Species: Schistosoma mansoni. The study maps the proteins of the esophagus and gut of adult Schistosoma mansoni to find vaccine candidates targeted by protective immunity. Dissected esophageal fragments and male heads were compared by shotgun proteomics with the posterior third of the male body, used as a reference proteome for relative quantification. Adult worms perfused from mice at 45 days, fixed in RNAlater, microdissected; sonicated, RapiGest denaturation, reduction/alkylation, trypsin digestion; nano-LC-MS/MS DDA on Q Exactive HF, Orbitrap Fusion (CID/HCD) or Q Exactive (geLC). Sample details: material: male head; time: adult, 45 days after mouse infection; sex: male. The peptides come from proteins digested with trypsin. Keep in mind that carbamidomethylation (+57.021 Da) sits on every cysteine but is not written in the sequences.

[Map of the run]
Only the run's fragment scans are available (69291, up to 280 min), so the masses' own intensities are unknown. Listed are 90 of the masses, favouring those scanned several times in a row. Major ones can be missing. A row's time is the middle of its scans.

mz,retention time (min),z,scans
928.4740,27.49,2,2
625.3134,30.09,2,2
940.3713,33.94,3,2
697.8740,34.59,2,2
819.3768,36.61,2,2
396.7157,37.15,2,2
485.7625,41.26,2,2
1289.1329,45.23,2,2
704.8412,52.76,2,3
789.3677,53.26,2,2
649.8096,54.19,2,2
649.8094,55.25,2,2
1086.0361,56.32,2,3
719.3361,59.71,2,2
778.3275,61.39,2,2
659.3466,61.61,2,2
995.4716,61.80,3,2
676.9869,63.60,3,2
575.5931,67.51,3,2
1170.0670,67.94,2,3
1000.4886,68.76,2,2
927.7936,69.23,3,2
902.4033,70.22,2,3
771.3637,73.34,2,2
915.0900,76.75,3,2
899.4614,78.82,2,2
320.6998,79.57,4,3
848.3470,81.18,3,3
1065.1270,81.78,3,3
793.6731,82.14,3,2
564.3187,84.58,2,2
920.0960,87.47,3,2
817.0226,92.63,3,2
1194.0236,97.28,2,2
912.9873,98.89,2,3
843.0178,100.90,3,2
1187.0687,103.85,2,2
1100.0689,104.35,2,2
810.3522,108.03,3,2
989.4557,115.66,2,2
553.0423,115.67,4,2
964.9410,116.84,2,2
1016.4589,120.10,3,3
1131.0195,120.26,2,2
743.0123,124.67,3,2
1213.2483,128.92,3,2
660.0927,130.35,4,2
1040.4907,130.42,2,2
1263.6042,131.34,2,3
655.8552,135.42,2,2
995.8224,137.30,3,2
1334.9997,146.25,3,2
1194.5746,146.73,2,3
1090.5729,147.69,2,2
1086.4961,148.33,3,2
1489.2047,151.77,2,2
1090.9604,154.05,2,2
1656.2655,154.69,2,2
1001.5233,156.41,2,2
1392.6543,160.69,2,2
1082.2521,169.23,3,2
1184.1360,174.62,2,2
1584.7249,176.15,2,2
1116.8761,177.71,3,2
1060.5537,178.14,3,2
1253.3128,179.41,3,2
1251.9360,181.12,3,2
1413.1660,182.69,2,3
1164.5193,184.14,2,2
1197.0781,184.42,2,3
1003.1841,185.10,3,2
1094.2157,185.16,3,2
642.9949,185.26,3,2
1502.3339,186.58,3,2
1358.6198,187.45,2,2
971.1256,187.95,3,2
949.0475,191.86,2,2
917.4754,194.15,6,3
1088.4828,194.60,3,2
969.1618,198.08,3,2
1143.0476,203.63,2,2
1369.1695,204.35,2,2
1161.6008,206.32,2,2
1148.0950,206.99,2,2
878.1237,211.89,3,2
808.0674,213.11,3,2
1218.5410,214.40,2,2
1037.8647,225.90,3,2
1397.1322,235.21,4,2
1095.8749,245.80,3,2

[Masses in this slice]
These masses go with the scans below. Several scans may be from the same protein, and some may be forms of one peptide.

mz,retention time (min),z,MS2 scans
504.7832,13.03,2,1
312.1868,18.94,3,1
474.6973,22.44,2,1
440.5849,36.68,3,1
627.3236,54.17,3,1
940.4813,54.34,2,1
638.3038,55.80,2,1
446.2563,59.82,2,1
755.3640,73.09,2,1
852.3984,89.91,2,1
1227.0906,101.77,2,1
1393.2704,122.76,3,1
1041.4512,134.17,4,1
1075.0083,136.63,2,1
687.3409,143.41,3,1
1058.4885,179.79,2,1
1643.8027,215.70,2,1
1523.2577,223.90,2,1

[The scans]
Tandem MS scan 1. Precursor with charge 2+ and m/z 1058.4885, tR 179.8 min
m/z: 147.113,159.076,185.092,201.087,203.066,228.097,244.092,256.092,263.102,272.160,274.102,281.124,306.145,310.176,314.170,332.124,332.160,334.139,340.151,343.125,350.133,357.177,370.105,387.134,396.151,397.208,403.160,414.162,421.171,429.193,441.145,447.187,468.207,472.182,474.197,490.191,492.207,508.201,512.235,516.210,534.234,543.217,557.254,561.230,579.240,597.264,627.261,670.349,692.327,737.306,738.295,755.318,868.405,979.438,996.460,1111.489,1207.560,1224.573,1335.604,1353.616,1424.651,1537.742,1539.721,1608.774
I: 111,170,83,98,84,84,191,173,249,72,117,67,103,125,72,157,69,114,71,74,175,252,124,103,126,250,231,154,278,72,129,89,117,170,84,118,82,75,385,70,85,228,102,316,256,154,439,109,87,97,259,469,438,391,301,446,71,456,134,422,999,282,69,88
Annotation:
y1	147.113
b2	159.076
internal AE	201.087
internal DS	203.066
internal DQ	244.092
internal DSA-H2O	256.092
internal FD	263.102
internal SAI	272.160
internal DSA	274.102
b3	306.145
y2	310.176
internal IAE	314.170
internal FDS-H2O	332.124
internal AFD	334.139
internal FDS	350.133
internal LDQ	357.177
y3	397.208
b4-H2O	403.160
b4	421.171
b5-H2O	490.191
b5	508.201
y4	512.235
b6-H2O	561.230
b6	579.240
y5	627.261
b7	692.327
y6-H2O	737.306
y6-NH3	738.295
y6	755.318
y7	868.405
y8	996.460
y9	1111.489
y10	1224.573
y11-H2O	1335.604
y11	1353.616
y12	1424.651
y13	1537.742
y14	1608.774
Interpretation: SAFDSAIAELDQLQDDSYK
Conf.: very high

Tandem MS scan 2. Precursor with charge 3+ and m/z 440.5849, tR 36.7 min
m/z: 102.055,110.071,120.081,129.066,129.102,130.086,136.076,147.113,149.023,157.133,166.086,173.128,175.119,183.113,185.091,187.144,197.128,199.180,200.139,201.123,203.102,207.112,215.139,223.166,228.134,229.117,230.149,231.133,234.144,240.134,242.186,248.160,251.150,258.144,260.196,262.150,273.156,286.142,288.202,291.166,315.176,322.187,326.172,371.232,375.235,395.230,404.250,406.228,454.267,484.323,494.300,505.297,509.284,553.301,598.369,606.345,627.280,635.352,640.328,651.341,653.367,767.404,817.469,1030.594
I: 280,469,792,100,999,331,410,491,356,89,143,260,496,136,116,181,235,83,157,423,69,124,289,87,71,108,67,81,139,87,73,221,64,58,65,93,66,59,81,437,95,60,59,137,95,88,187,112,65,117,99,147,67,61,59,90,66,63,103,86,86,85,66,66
Annotation:
immonium E	102.055
y1-H2O	129.102
y1-NH3	130.086
y1	147.113
y2	234.144
b2	242.186
y3-H2O	273.156
y3	291.166
b3	371.232
y4	404.250
y5	505.297
y6	606.345
Interpretation: LKEITETTIGSK
Conf.: very high

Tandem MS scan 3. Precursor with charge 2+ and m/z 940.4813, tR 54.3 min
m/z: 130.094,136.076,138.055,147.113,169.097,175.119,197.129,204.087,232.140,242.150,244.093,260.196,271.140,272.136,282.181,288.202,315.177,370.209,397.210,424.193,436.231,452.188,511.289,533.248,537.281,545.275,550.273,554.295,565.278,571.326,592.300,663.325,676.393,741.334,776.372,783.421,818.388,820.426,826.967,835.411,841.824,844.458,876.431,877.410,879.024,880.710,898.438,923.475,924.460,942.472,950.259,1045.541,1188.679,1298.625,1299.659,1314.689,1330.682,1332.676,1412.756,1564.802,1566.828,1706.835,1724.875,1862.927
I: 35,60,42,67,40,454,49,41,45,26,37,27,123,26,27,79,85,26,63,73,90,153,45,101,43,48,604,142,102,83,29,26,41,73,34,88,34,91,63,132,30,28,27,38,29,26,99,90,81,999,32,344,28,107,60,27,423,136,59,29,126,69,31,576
Annotation:
y1	175.119
y2-NH3	272.136
internal PLA	282.181
a4	424.193
y3	436.231
b4	452.188
y4-NH3	533.248
a5	537.281
y4	550.273
b5	565.278
y13++	783.421
b7-NH3	818.388
b7	835.411
b9	1045.541
b12	1330.682
Interpretation: ANEHLNRPLAVDNFNR
Conf.: very high

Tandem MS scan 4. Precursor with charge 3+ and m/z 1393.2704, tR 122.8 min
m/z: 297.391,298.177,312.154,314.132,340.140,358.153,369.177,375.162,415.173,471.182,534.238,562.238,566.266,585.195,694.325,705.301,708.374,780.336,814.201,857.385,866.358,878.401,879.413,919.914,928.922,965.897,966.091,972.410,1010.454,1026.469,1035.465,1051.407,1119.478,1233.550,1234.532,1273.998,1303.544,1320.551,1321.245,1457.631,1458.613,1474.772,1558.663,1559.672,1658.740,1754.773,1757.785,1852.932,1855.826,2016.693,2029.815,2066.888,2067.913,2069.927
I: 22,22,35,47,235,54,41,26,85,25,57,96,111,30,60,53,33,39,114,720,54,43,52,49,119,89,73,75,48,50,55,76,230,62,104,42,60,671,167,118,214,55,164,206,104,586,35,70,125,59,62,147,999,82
Annotation:
internal TPV	298.177
internal PVD	312.154
internal PDT	314.132
b3-H2O	340.140
b3	358.153
internal GPVD	369.177
b4	415.173
b5	562.238
y5	566.266
y6	694.325
y7	857.385
y16-NH3++	919.914
y8	972.410
b10	1051.407
y9	1119.478
y11-NH3	1303.544
y11	1320.551
y12	1457.631
y13	1558.663
y13 isotope	1559.672
y15	1754.773
y16	1855.826
y18	2067.913
Interpretation: GYHGFTSDADM[Oxidation]LDASGTGPVDPDTPVTHSNFDYQGGNYR
Conf.: high

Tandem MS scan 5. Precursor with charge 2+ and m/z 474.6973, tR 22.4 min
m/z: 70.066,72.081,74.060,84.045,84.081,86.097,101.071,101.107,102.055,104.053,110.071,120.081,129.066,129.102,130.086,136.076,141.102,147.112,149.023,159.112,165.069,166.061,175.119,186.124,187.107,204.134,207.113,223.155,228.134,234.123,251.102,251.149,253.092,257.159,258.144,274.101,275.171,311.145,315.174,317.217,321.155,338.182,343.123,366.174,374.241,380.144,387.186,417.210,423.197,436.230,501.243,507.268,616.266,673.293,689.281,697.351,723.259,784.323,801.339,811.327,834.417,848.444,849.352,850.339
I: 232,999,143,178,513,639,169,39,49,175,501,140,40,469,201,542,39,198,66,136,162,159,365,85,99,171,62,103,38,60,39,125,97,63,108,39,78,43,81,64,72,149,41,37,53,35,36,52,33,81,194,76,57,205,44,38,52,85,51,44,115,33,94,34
Annotation:
immonium Q-NH3	84.045
immonium Q	101.071
immonium M	104.053
immonium Y	136.076
y1	175.119
y2-NH3	321.155
y2	338.182
y3	501.243
y4	616.266
y5	673.293
y6-NH3	784.323
Interpretation: M[Oxidation]QGDYYR
Conf.: very high

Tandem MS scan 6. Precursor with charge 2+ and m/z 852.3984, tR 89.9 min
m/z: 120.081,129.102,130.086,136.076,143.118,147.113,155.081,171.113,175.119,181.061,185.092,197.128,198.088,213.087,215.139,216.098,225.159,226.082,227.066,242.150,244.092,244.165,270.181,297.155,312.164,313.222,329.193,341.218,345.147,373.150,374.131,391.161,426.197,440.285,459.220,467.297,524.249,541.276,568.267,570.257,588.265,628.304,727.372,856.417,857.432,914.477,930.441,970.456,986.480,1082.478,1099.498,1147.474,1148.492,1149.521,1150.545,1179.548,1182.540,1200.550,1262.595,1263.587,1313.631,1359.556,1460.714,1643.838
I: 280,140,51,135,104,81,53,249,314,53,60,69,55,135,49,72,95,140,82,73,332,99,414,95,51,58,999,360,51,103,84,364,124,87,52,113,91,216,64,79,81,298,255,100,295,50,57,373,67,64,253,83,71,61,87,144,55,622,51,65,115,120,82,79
Annotation:
immonium F	120.081
internal GP	155.081
y1	175.119
internal SP	185.092
internal LT-H2O	197.128
internal PD	213.087
internal LT	215.139
a2	216.098
b2-H2O	226.082
b2-NH3	227.066
b2	244.092
y3-NH3	312.164
y3	329.193
b3-H2O	373.150
b3-NH3	374.131
b3	391.161
y5-NH3	524.249
y5	541.276
b5-NH3	588.265
y6	628.304
y7	727.372
y8	856.417
y9	970.456
y10-NH3	1082.478
y10	1099.498
y11-H2O	1182.540
y11	1200.550
y12	1313.631
Interpretation: QDFLTENEVSPDGPR
Conf.: very high
Likely also present: AVVAVIYEPAQESTPK, 2+, precursor 851.46. Ions: y1 147.113, b2 171.113, y2 244.165, b3 270.181, b4 341.218, b5 440.285, y8 857.432, y9 986.480

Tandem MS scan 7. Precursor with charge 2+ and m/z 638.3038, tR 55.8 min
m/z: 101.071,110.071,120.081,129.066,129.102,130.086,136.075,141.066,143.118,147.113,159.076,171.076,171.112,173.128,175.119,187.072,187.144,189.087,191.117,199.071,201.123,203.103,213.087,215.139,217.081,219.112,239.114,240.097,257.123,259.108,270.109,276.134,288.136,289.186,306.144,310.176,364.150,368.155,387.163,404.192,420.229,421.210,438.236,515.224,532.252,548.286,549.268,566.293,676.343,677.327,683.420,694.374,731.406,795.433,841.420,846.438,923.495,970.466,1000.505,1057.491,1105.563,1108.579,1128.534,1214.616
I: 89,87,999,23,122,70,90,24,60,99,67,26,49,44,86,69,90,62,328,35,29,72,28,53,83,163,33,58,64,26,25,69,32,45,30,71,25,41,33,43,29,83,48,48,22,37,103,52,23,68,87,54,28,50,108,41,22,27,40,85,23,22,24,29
Annotation:
immonium Q	101.071
immonium F	120.081
y1-H2O	129.102
y1-NH3	130.086
immonium Y	136.075
internal AS-H2O	141.066
y1	147.113
internal AS	159.076
internal SE-CO	189.087
a2	191.117
internal SE-H2O	199.071
internal SE	217.081
b2	219.112
internal QQ	257.123
internal FQ	276.134
b3-H2O	288.136
b3	306.144
y2	310.176
internal SEF	364.150
internal FQQ	404.192
y6++	421.210
y3	438.236
internal FQQQ	532.252
y4-H2O	548.286
y4-NH3	549.268
y4	566.293
y5-NH3	677.327
y6	841.420
y7	970.466
y8	1057.491
y9	1128.534
Interpretation: FASEFQQQYK
Conf.: very high

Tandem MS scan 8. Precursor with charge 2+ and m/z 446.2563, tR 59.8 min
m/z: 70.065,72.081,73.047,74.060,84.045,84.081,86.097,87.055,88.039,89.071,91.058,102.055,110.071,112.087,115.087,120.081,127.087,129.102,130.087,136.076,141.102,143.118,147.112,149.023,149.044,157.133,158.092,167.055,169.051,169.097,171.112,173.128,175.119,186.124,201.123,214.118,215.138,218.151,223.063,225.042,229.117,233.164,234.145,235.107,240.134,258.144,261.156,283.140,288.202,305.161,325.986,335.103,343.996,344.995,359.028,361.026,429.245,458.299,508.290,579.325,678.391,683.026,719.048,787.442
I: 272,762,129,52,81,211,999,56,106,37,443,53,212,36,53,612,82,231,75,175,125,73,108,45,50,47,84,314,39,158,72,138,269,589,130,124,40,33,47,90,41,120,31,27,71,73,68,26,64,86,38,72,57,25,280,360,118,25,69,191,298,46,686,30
Annotation:
immonium V	72.081
a1	87.055
immonium R-NH3	112.087
immonium F	120.081
y1-NH3	158.092
y1	175.119
a2	186.124
b2	214.118
internal VAS-H2O	240.134
internal VAS	258.144
y2-NH3	305.161
y4	508.290
y5	579.325
y6	678.391
Interpretation: NVVASVFR
Conf.: very high

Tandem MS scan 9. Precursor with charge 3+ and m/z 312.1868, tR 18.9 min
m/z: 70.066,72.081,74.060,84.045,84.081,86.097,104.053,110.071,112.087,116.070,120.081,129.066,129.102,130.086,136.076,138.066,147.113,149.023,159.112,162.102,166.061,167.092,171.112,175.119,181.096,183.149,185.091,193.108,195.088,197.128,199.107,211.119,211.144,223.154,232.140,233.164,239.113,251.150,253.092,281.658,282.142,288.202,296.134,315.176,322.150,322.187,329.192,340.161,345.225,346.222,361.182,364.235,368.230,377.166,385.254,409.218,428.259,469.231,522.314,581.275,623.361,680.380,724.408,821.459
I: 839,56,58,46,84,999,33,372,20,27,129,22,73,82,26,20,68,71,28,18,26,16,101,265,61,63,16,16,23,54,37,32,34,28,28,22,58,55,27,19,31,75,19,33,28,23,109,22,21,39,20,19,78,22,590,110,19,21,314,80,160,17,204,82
Annotation:
immonium P	70.066
immonium T	74.060
immonium L/I	86.097
immonium H	110.071
immonium R-NH3	112.087
internal PT-CO	171.112
y1	175.119
internal PT-H2O	181.096
a2	183.149
internal PT	199.107
internal TH-CO	211.119
b2	211.144
internal TH	239.113
y2	288.202
b6-H2O++	315.176
internal TTH-H2O	322.150
internal TTH	340.161
y3-NH3	368.230
y3	385.254
y4	522.314
y5	623.361
y6	724.408
y7	821.459
Interpretation: LPTTHPIR
Conf.: very high

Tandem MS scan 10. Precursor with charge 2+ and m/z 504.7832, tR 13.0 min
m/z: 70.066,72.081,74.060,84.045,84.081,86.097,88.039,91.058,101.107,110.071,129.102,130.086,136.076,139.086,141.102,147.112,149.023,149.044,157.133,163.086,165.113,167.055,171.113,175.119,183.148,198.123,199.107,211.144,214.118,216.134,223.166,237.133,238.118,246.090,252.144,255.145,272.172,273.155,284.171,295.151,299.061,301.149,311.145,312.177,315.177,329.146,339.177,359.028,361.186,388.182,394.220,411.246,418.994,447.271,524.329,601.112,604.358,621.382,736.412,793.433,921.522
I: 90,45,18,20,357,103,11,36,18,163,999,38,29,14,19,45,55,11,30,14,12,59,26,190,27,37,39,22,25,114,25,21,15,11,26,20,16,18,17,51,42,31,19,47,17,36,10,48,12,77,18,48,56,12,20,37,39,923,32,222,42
Annotation:
immonium P	70.066
immonium V	72.081
immonium K-NH3	84.081
immonium L/I	86.097
immonium D	88.039
immonium K	101.107
immonium H	110.071
y1	175.119
internal PI-CO	183.148
b2-H2O	198.123
b2-NH3	199.107
internal PI	211.144
b2	216.134
internal VH	237.133
b3-H2O	255.145
b3	273.155
y2-NH3	295.151
internal KGD	301.149
y2	312.177
b4	388.182
y3-NH3	394.220
y3	411.246
internal PIVH	447.271
y4	524.329
y5-NH3	604.358
y5	621.382
y6	736.412
y7	793.433
y8	921.522
Interpretation: SKGDPIVHR
Conf.: very high

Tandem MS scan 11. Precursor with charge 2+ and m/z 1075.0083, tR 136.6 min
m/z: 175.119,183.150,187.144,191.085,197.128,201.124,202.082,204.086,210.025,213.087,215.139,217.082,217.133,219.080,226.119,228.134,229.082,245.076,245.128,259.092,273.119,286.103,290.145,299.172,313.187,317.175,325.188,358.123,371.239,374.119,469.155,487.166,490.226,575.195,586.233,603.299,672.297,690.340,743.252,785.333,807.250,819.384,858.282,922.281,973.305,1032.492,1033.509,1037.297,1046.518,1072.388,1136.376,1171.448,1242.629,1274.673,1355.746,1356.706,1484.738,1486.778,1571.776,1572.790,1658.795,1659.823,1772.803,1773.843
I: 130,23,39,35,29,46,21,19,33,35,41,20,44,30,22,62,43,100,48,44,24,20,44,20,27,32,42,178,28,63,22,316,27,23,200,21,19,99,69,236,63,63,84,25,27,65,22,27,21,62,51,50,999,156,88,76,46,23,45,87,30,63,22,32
Annotation:
y1	175.119
a2	191.085
b2	219.080
y2-NH3	273.119
y2	290.145
internal PIN	325.188
y4	490.226
y6	690.340
y7	819.384
y9	1032.492
y11	1242.629
y13	1484.738
y14	1571.776
Interpretation: SMSANSSELPINVESLAEDR
Conf.: very high

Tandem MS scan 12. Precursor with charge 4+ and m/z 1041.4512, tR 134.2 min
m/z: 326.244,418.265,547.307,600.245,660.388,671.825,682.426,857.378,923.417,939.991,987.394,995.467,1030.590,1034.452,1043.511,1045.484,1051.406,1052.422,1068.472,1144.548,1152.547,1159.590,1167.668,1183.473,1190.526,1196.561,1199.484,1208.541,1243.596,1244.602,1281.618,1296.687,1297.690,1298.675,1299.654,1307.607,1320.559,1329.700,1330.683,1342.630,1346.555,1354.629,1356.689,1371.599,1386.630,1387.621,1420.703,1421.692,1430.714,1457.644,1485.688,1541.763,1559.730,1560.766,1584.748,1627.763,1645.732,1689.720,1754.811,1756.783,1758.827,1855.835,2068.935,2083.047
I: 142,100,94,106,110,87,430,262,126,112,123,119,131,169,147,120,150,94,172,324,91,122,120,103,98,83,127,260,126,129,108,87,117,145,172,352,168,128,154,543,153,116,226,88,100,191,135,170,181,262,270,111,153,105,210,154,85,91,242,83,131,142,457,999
Annotation:
y7	857.378
y18++	1034.452
b10	1051.406
y11	1320.559
y12	1457.644
y15	1754.811
y16	1855.835
Interpretation: GYHGFTSDADMLDASGTGPVDPDTPVTHSNFDYQGGNYR with an M+1 precursor
Conf.: low

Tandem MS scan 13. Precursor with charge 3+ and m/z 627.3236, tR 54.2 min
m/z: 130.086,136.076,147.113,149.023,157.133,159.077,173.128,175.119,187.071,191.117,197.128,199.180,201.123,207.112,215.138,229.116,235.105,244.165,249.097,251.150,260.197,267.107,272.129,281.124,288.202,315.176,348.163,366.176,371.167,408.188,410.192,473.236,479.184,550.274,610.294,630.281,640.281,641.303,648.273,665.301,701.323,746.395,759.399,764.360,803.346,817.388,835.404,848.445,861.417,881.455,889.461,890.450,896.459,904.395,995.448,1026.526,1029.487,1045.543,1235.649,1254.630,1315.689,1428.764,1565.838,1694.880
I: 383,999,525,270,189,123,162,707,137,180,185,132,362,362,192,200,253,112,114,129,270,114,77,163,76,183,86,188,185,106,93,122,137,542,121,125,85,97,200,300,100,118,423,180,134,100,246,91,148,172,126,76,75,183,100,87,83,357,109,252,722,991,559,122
Same neutral mass as scan 3, at another charge and at about the same time. Shared peaks include scan 3's b7, b9, y1 and y4.
Annotation:
y1	175.119
y4	550.274
y5-NH3	648.273
y5	665.301
y6	764.360
y7-H2O	817.388
b7	835.404
y15-NH3++	896.459
b9	1045.543
y11	1315.689
y12	1428.764
y13	1565.838
y14	1694.880
Interpretation: ANEHLNRPLAVDNFNR
Conf.: very high

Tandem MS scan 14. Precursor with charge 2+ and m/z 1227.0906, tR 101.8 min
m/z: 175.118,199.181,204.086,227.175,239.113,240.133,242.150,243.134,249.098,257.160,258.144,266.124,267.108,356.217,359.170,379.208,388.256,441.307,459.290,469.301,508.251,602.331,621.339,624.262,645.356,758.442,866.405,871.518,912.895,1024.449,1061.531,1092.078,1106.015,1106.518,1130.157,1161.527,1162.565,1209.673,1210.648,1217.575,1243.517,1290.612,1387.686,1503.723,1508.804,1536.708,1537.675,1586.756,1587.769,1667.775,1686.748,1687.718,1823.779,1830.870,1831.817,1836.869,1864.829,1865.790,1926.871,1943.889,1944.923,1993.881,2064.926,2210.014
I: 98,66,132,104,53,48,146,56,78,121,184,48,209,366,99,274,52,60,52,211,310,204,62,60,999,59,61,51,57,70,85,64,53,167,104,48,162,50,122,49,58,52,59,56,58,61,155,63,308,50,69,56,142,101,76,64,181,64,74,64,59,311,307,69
Annotation: -
Interpretation: unidentified
Some peaks fit a peptide that may have been co-isolated: IQHEIEDAEERADQAEQALQK, 2+, precursor 1226.09. Ions: b2 242.150, b3 379.208, y3 388.256, y4 459.290, b4 508.251, b5 621.339, b16 1864.829

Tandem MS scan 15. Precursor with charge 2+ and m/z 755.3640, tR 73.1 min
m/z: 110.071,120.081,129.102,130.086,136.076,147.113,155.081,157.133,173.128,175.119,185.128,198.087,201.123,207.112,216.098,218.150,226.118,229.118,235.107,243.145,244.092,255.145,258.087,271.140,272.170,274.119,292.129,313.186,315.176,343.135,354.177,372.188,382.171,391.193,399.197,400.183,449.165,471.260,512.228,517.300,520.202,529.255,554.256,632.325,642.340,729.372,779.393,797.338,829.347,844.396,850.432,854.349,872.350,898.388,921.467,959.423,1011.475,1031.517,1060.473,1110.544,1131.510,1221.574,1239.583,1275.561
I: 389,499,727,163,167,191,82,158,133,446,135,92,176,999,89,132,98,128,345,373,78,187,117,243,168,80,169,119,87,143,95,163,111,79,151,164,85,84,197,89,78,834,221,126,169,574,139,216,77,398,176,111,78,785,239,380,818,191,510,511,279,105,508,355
Annotation:
immonium Y	136.076
y1	175.119
a4	243.145
b4	271.140
a5	372.188
b5-H2O	382.171
y3	391.193
b5	400.183
y4	554.256
y6	797.338
y7	898.388
y8	1011.475
y9	1110.544
y10-H2O	1221.574
y10	1239.583
Interpretation: GGGVEVITNEYSER
Conf.: very high

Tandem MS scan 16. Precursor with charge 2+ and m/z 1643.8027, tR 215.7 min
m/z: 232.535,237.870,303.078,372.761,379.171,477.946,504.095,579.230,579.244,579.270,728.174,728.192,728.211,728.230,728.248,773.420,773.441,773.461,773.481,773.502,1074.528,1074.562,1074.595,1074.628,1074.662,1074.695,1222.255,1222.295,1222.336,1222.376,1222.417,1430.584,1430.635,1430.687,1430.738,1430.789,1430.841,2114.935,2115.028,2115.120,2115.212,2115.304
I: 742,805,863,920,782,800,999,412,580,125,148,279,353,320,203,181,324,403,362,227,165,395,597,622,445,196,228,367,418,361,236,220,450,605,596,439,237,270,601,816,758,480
Annotation:
b6	579.244
y6	773.461
y9	1074.628
Interpretation: SAFDSAIAELDQLQDDSYKDSTLIMQLLR
Conf.: low

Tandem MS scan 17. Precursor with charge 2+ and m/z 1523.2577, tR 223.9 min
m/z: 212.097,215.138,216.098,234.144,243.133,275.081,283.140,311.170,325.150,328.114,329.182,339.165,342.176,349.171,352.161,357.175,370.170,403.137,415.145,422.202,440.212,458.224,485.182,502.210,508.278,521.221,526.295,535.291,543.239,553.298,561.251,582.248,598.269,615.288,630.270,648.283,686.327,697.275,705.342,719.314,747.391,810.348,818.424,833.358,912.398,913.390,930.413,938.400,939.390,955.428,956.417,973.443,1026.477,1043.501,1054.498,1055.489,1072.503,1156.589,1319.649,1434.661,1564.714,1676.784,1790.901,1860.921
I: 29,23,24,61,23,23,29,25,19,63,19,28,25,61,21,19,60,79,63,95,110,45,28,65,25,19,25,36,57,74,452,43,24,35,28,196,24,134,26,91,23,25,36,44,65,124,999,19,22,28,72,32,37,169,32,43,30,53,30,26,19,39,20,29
Annotation:
a2	215.138
internal NT	216.098
y2	234.144
b2	243.133
internal CN	275.081
internal PNA	283.140
internal PDD	328.114
a3	329.182
b3-H2O	339.165
internal NQV	342.176
y3	349.171
b3	357.175
internal PNAS	370.170
internal CNQ	403.137
internal SPDD	415.145
b4-H2O	440.212
b4	458.224
internal CNQV	502.210
internal LEDY	521.221
y5-H2O	543.239
b5-H2O	553.298
y5	561.251
internal PNASPD	582.248
y6-H2O	630.270
y6	648.283
y7	719.314
y8	833.358
y9-H2O	912.398
y9-NH3	913.390
y9	930.413
b8-H2O	955.428
b8-NH3	956.417
b8	973.443
y10-NH3	1026.477
y10	1043.501
b9-H2O	1054.498
b9-NH3	1055.489
b9	1072.503
y11	1156.589
y12	1319.649
y13	1434.661
y15	1676.784
y17	1860.921
Interpretation: ELNTICNQVLALLEDYLLPNASPDDSK
Conf.: very high

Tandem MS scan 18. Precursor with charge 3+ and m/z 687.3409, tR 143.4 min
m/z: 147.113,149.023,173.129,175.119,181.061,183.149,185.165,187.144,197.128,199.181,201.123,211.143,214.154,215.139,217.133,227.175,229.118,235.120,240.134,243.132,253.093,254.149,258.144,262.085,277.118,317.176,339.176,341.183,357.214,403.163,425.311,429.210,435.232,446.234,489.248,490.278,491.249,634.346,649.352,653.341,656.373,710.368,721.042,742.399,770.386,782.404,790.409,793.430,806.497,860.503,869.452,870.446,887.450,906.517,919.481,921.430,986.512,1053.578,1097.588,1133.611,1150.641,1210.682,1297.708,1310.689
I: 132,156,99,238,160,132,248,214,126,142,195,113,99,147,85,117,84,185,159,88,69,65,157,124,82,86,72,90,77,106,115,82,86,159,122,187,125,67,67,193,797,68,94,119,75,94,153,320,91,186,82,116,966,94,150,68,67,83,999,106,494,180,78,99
Annotation:
y1	175.119
b2	262.085
internal CIE	403.163
y4-NH3	429.210
y4	446.234
y11++	649.352
y6	656.373
y7	793.430
y8	906.517
y9	1053.578
y10-NH3	1133.611
y10	1150.641
y11	1297.708
Interpretation: NM[Oxidation]CIEVFPFLHPIPSSR
Conf.: very high

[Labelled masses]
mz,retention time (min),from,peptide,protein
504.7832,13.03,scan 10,SKGDPIVHR,"Heat shock protein 70 (Hsp70)-4, putative (C4QFX9)"
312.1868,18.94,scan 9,LPTTHPIR,14-3-3 protein homolog 1 (Q26540)
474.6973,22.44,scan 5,M[Oxidation]QGDYYR,14-3-3 protein homolog 1 (Q26540)
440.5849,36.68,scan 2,LKEITETTIGSK,"Heat shock protein 70 (Hsp70)-4, putative (C4QFX9)"
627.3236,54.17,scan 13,ANEHLNRPLAVDNFNR,"Heat shock protein 70 (Hsp70)-4, putative (C4QFX9)"
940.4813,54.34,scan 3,ANEHLNRPLAVDNFNR,"Heat shock protein 70 (Hsp70)-4, putative (C4QFX9)"
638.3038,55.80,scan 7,FASEFQQQYK,"Heat shock protein 70 (Hsp70)-4, putative (C4QFX9)"
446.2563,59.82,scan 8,NVVASVFR,"Heat shock protein 70 (Hsp70)-4, putative (C4QFX9)"
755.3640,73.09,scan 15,GGGVEVITNEYSER,"Heat shock protein 70 (Hsp70)-4, putative (C4QFX9)"
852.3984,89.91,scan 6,QDFLTENEVSPDGPR,MARVEL domain-containing protein (A0A146MJ29)
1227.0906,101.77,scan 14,unknown,-
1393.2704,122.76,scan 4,GYHGFTSDADM[Oxidation]LDASGTGPVDPDTPVTHSNFDYQGGNYR,MARVEL domain-containing protein (A0A146MJ29)
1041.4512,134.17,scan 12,GYHGFTSDADMLDASGTGPVDPDTPVTHSNFDYQGGNYR with an M+1 precursor (only a guess),"MARVEL domain-containing protein (A0A146MJ29), if the peptide is right"
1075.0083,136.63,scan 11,SMSANSSELPINVESLAEDR,"Heat shock protein 70 (Hsp70)-4, putative (C4QFX9)"
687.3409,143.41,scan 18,NM[Oxidation]CIEVFPFLHPIPSSR,"Heat shock protein 70 (Hsp70)-4, putative (C4QFX9)"
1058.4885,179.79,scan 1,SAFDSAIAELDQLQDDSYK,14-3-3 protein homolog 1 (Q26540)
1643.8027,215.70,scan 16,SAFDSAIAELDQLQDDSYKDSTLIMQLLR (uncertain),"14-3-3 protein homolog 1 (Q26540), if the peptide is right"
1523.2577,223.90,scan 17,ELNTICNQVLALLEDYLLPNASPDDSK,14-3-3 protein homolog 1 (Q26540)

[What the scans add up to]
- Scans 1, 5, 9 and 17: 4 peptides of 14-3-3 protein homolog 1 (Q26540). These scans cover residues 100-126, 132-138, 170-177 and 204-222 of its 252 residues. Scan 16 may belong here too.
- Scans 2, 3, 7, 8, 10, 11, 13, 15 and 18: 8 peptides of Heat shock protein 70 (Hsp70)-4, putative (C4QFX9). These scans cover residues 22-35, 127-138, 246-255, 278-297, 354-361, 433-449 and 689-713 of its 847 residues.
- Scans 4 and 6: 2 peptides of MARVEL domain-containing protein (c5980_g1_i1, A0A146MJ29). These scans cover residues 127-141 and 185-223 of its 240 residues. Scan 12 may belong here too.